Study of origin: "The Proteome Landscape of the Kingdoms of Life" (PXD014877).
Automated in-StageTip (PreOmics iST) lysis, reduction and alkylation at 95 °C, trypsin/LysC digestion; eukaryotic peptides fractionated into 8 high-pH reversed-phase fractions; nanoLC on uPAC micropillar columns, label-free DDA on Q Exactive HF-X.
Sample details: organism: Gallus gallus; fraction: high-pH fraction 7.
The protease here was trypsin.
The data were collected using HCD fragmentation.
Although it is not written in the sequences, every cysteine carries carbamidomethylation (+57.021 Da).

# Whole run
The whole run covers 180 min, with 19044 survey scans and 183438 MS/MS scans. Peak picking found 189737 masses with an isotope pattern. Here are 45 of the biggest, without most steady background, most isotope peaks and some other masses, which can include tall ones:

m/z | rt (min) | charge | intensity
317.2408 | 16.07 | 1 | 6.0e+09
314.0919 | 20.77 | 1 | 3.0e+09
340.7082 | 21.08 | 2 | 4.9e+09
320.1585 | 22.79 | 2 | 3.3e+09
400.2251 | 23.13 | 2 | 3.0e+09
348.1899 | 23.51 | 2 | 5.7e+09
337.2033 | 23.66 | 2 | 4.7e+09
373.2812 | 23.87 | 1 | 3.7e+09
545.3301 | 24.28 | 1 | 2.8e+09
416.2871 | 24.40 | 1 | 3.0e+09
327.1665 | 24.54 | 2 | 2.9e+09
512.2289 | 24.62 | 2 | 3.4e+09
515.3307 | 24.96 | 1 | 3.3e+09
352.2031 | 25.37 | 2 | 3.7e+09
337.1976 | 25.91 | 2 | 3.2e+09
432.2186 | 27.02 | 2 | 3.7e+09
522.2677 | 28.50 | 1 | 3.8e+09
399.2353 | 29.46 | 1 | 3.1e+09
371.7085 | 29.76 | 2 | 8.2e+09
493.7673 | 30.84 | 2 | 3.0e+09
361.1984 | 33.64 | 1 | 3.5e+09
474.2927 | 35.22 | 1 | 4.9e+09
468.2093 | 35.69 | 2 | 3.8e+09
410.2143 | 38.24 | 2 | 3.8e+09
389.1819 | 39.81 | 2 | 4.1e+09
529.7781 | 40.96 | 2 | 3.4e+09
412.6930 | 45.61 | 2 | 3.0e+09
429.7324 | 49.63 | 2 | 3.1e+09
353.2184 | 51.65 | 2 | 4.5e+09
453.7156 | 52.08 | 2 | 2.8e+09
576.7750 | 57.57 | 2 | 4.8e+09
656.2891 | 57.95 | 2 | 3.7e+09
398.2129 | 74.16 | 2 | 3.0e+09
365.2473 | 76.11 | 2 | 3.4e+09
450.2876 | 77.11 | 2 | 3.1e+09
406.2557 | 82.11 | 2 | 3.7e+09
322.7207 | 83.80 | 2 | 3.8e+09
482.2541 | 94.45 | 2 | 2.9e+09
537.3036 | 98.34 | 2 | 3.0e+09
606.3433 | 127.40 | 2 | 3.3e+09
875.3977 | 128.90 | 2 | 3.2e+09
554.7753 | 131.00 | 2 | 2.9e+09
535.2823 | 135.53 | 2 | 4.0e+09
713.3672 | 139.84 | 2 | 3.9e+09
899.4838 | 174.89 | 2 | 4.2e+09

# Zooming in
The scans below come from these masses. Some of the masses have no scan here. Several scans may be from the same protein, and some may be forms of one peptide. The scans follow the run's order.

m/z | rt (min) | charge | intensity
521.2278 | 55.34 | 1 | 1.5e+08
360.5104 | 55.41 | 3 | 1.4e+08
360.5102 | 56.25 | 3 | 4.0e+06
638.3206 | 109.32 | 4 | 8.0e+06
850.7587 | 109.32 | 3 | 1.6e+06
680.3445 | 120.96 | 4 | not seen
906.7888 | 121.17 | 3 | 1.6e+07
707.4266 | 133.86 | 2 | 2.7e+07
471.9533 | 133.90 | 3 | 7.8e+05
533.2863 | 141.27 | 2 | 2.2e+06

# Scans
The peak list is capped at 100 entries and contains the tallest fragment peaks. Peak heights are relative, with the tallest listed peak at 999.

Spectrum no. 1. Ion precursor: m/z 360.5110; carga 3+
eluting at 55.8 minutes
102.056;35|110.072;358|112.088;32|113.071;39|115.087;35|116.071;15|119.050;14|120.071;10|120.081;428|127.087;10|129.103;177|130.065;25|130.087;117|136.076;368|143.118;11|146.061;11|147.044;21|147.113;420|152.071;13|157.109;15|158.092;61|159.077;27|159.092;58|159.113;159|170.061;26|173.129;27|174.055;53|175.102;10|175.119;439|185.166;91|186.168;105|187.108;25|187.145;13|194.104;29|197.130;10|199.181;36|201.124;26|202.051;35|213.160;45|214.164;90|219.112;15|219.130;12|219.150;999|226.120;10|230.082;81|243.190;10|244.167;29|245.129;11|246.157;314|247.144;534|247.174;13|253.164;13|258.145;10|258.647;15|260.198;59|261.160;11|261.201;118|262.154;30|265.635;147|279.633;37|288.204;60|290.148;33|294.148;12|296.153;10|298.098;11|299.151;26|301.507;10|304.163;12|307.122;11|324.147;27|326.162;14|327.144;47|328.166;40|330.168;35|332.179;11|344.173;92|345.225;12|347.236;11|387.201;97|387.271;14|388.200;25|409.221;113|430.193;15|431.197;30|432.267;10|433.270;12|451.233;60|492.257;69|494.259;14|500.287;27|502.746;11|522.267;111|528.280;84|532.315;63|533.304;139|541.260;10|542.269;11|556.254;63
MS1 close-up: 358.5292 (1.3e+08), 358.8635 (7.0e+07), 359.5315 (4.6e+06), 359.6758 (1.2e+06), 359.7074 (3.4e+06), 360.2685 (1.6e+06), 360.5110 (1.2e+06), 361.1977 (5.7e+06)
What each peak is:
175.119: y1
304.163: y2
451.233: y3
226.120: y3^2
522.267: y4
330.168: y5^2
324.147: b2
279.633: b4^2
157.109: y1-18
158.092: y1-17
296.153: a2
102.056: imm(E)
110.072: imm(H)
112.088: imm(R-17)
120.081: imm(F)
159.092: imm(W)
Leading candidate: HWPHAFER (0.60)
Source protein: Aldo-keto reductase family 1 member A1 (AKR1A1, Q5ZK84), if the peptide is right

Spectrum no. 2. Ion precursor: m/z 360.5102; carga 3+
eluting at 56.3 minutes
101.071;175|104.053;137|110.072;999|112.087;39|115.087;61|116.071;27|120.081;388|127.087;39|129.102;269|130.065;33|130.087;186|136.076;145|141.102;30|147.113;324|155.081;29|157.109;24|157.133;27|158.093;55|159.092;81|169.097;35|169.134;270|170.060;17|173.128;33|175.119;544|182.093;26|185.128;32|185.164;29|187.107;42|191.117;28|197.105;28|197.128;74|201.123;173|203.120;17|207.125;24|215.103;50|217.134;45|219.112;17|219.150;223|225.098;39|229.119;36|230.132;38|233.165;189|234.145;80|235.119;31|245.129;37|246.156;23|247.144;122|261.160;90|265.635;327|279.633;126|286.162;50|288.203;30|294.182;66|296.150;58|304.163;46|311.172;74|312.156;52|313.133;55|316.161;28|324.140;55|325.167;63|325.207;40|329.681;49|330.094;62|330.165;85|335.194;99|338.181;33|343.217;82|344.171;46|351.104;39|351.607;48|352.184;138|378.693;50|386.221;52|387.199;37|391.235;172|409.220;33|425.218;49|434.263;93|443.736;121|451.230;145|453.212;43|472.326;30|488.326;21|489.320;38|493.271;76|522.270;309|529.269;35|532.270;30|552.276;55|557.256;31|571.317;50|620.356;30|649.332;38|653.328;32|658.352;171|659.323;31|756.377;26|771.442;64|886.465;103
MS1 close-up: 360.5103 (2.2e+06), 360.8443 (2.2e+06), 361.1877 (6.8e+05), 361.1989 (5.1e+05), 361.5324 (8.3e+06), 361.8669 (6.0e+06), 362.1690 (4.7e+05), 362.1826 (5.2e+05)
What each peak is:
175.119: y1
304.163: y2
451.230: y3
522.270: y4
659.323: y5
330.165: y5^2
756.377: y6
378.693: y6^2
324.140: b2
279.633: b4^2
453.212: b7^2
157.109: y1-18
158.093: y1-17
296.150: a2
110.072: imm(H)
112.087: imm(R-17)
120.081: imm(F)
159.092: imm(W)
Leading candidate: HWPHAFER (0.99)
Source protein: Aldo-keto reductase family 1 member A1 (AKR1A1, Q5ZK84)

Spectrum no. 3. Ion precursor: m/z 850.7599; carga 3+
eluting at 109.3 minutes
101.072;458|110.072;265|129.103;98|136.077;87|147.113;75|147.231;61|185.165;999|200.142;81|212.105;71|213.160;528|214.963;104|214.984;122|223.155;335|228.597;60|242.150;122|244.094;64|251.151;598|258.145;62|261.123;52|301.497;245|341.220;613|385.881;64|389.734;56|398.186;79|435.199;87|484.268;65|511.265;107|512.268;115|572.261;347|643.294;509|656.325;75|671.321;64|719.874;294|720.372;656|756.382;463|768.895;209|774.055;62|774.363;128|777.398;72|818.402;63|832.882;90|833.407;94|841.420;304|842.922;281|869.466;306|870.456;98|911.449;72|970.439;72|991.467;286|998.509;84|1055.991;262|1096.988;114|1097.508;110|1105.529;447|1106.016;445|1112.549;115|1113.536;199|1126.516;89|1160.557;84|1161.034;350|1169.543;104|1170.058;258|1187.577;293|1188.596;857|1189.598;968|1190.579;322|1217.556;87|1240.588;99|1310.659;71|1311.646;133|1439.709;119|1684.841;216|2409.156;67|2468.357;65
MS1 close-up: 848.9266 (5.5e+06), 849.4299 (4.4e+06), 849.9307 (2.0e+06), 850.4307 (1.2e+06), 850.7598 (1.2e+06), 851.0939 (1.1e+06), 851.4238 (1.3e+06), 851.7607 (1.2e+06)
What each peak is:
147.113: y1
435.199: y3
572.261: y4
643.294: y5
756.382: y6
869.466: y7
998.509: y8
1112.549: y9
1240.588: y10
1311.646: y11
656.325: y11^2
1684.841: y14
842.922: y14^2
911.449: y15^2
991.467: y16^2
1055.991: y17^2
1105.529: y18^2
1169.543: y19^2
213.160: b2
341.220: b3
1126.516: b9
1310.659: b11
719.874: b12^2
841.420: b14^2
129.103: y1-18
258.145: y2-17
1160.557: y19-18^2
1161.034: y19-17^2
832.882: b14-17^2
185.165: a2
242.150: internal LQ
244.094: internal NE
261.123: internal PY
511.265: internal HPYL
101.072: imm(Q)
110.072: imm(H)
136.077: imm(Y)
Leading candidate: VLQVECHPYLAQNELIAHCQK (0.99)
Source protein: Aldo-keto reductase family 1 member A1 (AKR1A1, Q5ZK84)

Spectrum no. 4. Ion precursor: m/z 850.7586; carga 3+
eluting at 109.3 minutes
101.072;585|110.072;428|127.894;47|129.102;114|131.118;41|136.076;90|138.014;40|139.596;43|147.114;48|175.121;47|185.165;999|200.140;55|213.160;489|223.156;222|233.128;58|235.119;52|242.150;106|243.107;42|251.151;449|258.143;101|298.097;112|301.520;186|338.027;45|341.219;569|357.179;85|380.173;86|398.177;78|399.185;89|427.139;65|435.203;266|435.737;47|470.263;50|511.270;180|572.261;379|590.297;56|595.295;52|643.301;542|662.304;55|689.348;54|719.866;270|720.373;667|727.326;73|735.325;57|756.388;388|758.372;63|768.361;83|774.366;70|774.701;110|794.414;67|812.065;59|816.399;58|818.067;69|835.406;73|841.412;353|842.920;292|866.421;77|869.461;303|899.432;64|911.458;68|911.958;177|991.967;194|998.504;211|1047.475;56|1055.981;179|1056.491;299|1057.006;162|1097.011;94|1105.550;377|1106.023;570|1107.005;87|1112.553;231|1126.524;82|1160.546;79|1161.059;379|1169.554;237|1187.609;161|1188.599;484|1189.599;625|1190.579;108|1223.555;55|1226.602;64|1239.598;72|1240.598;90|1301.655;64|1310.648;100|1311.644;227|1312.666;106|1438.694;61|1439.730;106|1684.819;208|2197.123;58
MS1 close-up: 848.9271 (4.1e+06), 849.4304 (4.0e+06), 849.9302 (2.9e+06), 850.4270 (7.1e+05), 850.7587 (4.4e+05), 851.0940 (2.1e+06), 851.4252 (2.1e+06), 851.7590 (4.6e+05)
The same precursor as scan 3 and at about the same time. The peaks in common include scan 3's y9, y10, y11, y14, y14^2, y15^2, y17^2 and y19^2.
What each peak is:
147.114: y1
435.203: y3
572.261: y4
643.301: y5
756.388: y6
869.461: y7
998.504: y8
1112.553: y9
1240.598: y10
1311.644: y11
794.414: y13^2
1684.819: y14
842.920: y14^2
911.458: y15^2
1055.981: y17^2
1169.554: y19^2
213.160: b2
341.219: b3
866.421: b7
1126.524: b9
1239.598: b10
1310.648: b11
1438.694: b12
719.866: b12^2
841.412: b14^2
129.102: y1-18
258.143: y2-17
1047.475: y17-17^2
1097.011: y18-17^2
1160.546: y19-18^2
1161.059: y19-17^2
768.361: b13-17^2
185.165: a2
235.119: internal HP
242.150: internal LQ
243.107: internal QN
298.097: internal CH
357.179: internal QVE
427.139: internal ECH
470.263: internal LQVE
511.270: internal HPYL
101.072: imm(Q)
110.072: imm(H)
136.076: imm(Y)
1056.491: y17^2 M+1
Leading candidate: VLQVECHPYLAQNELIAHCQK (0.99)
Source protein: Aldo-keto reductase family 1 member A1 (AKR1A1, Q5ZK84)

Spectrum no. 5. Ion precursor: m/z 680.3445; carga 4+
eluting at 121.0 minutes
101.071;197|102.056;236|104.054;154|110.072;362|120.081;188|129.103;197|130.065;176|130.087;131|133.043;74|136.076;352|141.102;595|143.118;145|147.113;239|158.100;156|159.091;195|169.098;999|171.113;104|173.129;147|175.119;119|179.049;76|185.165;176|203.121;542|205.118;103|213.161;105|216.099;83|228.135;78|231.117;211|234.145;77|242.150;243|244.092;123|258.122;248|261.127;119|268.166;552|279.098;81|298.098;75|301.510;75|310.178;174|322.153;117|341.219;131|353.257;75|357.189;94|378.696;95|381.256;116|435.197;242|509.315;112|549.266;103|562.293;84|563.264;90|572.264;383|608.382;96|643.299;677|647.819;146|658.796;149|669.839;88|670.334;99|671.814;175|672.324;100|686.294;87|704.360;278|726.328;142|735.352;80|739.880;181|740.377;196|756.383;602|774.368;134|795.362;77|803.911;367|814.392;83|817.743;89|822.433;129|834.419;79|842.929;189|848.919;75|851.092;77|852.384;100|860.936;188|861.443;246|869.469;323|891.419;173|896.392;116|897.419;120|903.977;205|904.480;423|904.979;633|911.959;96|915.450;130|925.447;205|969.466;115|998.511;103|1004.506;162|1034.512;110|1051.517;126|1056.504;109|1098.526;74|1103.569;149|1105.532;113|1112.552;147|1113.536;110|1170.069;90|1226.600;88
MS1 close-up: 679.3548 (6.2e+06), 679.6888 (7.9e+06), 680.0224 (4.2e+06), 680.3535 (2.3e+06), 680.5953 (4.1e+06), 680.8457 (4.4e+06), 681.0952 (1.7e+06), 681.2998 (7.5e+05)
Against scan 3, this peptide measures about 168.09 Da heavier. The peaks in common include that scan's y4, y5, y6, y7, y8, y9, y14^2 and y18^2. Shifted by that mass, divided by the ion's charge: that scan's b2 to 381.256 (b4 here), b3 to 509.315 (b5 here), b12^2 to 803.911 (b14^2 here), b14^2 to 925.447 (b16^2 here).
What each peak is:
147.113: y1
572.264: y4
643.299: y5
322.153: y5^2
756.383: y6
378.696: y6^2
869.469: y7
998.511: y8
1112.552: y9
842.929: y14^2
562.293: y14^3
1105.532: y18^2
817.743: y20^3
169.098: b2
268.166: b3
381.256: b4
509.315: b5
608.382: b6
1034.512: b9
647.819: b11^2
704.360: b12^2
739.880: b13^2
803.911: b14^2
860.936: b15^2
925.447: b16^2
129.103: y1-18
130.087: y1-17
834.419: y14-17^2
141.102: a2
353.257: a4
143.118: internal AV-28
171.113: internal AV
185.165: internal VL-28
213.161: internal VL
216.099: internal NE-28
228.135: internal QV
242.150: internal LQ
244.092: internal NE
298.098: internal CH
341.219: internal VLQ
101.071: imm(Q)
102.056: imm(E)
110.072: imm(H)
133.043: imm(C(cam))
136.076: imm(Y)
740.377: b13^2 M+1
861.443: b15^2 M+1
Leading candidate: PAVLQVECHPYLAQNELIAHCQK (0.99)
Source protein: Aldo-keto reductase family 1 member A1 (AKR1A1, Q5ZK84)

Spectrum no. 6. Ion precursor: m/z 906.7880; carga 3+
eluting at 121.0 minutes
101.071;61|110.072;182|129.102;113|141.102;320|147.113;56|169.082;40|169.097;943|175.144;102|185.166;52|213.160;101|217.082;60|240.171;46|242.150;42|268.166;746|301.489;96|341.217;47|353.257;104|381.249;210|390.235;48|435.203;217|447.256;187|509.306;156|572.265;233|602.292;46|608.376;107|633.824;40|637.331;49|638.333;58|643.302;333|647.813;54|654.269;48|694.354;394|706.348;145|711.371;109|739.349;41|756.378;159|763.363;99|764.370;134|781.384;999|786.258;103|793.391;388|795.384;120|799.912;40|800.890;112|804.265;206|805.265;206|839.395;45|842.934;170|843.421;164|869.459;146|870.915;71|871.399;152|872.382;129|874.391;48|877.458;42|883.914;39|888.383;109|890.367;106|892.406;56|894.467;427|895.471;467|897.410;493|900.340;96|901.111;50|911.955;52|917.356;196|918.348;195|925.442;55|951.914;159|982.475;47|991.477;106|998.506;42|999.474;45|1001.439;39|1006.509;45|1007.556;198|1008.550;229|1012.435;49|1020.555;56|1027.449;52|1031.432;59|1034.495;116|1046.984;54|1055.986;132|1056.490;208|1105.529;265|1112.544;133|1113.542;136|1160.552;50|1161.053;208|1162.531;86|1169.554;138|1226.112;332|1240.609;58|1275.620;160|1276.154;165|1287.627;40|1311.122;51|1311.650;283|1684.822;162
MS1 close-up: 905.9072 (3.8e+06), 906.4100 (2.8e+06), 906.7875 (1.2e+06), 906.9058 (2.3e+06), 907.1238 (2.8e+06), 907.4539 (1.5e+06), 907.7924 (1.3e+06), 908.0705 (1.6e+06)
The same neutral mass as scan 5, in a different charge state and at about the same time. Recurring here: that scan's y4, y5, y6, y7, y8, y9, y14^2 and y18^2.
What each peak is:
147.113: y1
435.203: y3
572.265: y4
643.302: y5
756.378: y6
869.459: y7
998.506: y8
1112.544: y9
1240.609: y10
1311.650: y11
1684.822: y14
842.934: y14^2
991.477: y16^2
1055.986: y17^2
1105.529: y18^2
1169.554: y19^2
1226.112: y20^2
1275.620: y21^2
169.097: b2
268.166: b3
381.249: b4
509.306: b5
608.376: b6
1034.495: b9
647.813: b11^2
925.442: b16^2
129.102: y1-18
739.349: y6-17
982.475: y16-18^2
1046.984: y17-18^2
1160.552: y19-18^2
1161.053: y19-17^2
1113.542: b10-18
795.384: b14-17^2
141.102: a2
240.171: a3
353.257: a4
1006.509: a9
901.111: precursor-17^3
185.166: internal VL-28
213.160: internal VL
242.150: internal LQ
341.217: internal VLQ
101.071: imm(Q)
110.072: imm(H)
1056.490: y17^2 M+1
Leading candidate: PAVLQVECHPYLAQNELIAHCQK (0.99)
Source protein: Aldo-keto reductase family 1 member A1 (AKR1A1, Q5ZK84)

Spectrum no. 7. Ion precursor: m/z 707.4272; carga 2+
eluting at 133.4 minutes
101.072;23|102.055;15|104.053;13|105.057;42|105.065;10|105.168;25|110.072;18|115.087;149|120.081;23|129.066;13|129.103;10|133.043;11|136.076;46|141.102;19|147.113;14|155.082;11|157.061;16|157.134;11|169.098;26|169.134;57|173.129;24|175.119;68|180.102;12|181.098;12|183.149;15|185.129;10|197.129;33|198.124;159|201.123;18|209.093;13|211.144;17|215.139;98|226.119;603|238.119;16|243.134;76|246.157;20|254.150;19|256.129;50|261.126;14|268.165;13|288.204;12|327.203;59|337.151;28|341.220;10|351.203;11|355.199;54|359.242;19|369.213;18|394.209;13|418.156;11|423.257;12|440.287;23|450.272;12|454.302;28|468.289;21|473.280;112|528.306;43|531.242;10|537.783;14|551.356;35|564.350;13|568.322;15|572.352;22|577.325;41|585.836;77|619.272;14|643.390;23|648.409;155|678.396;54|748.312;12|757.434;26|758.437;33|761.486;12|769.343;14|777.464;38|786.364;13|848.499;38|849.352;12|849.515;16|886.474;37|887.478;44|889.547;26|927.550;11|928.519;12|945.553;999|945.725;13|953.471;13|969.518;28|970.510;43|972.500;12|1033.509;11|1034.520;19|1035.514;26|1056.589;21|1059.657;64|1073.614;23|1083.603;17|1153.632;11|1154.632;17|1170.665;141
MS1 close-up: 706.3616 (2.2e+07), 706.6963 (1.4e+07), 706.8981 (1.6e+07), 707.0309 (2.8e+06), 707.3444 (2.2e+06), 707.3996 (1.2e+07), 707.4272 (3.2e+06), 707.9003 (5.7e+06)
What each peak is:
147.113: y1
454.302: y4
551.356: y5
648.409: y6
761.486: y7
889.547: y9
1059.657: y11
256.129: b3
355.199: b4
129.103: y1-18
238.119: b3-18
450.272: b5-18
327.203: a4
Leading candidate: TGPVIGGALPPPPIK (0.90)
Source protein: YTH domain-containing family protein (YTHDF1, Q5ZME7)

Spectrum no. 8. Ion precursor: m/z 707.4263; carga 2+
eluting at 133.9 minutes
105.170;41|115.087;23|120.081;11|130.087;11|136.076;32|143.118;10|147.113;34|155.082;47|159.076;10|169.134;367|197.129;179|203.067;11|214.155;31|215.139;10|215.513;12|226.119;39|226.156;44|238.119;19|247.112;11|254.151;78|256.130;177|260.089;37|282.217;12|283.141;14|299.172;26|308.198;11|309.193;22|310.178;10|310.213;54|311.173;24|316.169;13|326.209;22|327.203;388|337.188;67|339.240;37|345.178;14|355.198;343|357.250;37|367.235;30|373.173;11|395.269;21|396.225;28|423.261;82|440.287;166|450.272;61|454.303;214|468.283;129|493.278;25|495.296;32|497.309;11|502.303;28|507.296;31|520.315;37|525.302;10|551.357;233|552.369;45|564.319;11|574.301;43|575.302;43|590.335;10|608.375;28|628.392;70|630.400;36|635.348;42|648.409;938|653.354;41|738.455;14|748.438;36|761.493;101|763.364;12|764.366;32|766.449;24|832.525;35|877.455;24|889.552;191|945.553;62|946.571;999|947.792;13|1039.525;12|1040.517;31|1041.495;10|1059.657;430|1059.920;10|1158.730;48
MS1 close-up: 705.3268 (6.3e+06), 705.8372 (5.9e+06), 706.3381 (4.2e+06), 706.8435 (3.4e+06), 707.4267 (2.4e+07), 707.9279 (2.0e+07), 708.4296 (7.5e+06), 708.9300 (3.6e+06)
The same precursor as scan 7. Shared peaks include that scan's b4, y1, y4, y5, y6, y7, y9 and y11.
What each peak is:
147.113: y1
357.250: y3
454.303: y4
551.357: y5
648.409: y6
761.493: y7
832.525: y8
889.552: y9
946.571: y10
1059.657: y11
1158.730: y12
628.392: y13^2
159.076: b2
256.130: b3
355.198: b4
468.283: b5
525.302: b6
766.449: b9
130.087: y1-17
339.240: y3-18
238.119: b3-18
337.188: b4-18
450.272: b5-18
507.296: b6-18
564.319: b7-18
635.348: b8-18
748.438: b9-18
327.203: a4
440.287: a5
497.309: a6
738.455: a9
155.082: internal GP
169.134: internal PV-28
197.129: internal PV
254.151: internal GPV
299.172: internal IGGA
308.198: internal LPP
310.213: internal PVI
367.235: internal GPVI
495.296: internal PVIGGA
502.303: internal PPPPI
Leading candidate: TGPVIGGALPPPPIK (0.99)
Source protein: YTH domain-containing family protein (YTHDF1, Q5ZME7)

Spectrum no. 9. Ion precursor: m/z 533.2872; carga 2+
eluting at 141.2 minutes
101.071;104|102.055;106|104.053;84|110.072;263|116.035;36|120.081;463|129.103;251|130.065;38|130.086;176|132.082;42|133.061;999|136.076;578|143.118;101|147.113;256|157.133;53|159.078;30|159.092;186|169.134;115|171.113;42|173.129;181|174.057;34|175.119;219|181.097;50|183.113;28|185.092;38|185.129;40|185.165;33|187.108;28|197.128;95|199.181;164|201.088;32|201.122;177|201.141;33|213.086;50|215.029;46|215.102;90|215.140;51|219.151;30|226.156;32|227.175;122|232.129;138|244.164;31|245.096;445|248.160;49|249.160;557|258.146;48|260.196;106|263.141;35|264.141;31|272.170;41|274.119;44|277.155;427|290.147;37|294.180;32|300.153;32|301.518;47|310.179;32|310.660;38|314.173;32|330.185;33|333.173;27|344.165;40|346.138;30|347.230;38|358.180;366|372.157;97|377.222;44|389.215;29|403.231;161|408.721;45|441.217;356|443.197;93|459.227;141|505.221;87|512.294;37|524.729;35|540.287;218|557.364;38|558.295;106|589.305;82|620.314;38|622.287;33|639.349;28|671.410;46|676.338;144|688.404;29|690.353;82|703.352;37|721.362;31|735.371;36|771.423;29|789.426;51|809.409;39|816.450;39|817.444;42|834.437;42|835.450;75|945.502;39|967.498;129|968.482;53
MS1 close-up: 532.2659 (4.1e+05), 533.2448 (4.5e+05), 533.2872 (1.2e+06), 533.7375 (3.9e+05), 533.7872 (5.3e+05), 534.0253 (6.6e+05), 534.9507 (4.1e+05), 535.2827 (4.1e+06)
What each peak is:
133.061: y1
232.129: y2
333.173: y3
690.353: y6
789.426: y7
277.155: b2
620.314: b5
834.437: b7
116.035: y1-17
215.102: y2-17
249.160: a2
344.165: internal VPM[+15.9949]
358.180: internal PM[+15.9949]L
459.227: internal PM[+15.9949]LT
558.295: internal PM[+15.9949]LTV
104.053: imm(M)
136.076: imm(Y)
Leading candidate: YIVPM[+15.9949]LTVN (0.99)
Source protein: Aldo-keto reductase family 1 member A1 (AKR1A1, Q5ZK84)

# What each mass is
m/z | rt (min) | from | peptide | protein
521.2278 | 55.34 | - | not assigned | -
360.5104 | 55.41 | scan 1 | HWPHAFER (uncertain) | AKR1A1, if the peptide is right
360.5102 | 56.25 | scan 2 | HWPHAFER | AKR1A1
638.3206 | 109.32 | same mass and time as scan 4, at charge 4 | VLQVECHPYLAQNELIAHCQK | AKR1A1
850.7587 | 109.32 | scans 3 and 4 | VLQVECHPYLAQNELIAHCQK | AKR1A1
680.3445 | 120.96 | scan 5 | PAVLQVECHPYLAQNELIAHCQK | AKR1A1
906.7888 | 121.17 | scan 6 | PAVLQVECHPYLAQNELIAHCQK | AKR1A1
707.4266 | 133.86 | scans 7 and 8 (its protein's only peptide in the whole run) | TGPVIGGALPPPPIK | YTHDF1 (rests on one peptide)
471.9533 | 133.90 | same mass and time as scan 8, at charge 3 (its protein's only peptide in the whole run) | TGPVIGGALPPPPIK | YTHDF1 (rests on one peptide)
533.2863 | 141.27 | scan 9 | YIVPM[+15.9949]LTVN | AKR1A1

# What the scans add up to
- Scans 2, 3, 4, 5, 6 and 9: 4 peptides of Aldo-keto reductase family 1 member A1 (AKR1A1, Q5ZK84). These scans cover residues 115-122, 182-204 and 300-308 of its 327 residues. Scan 1 may belong here too.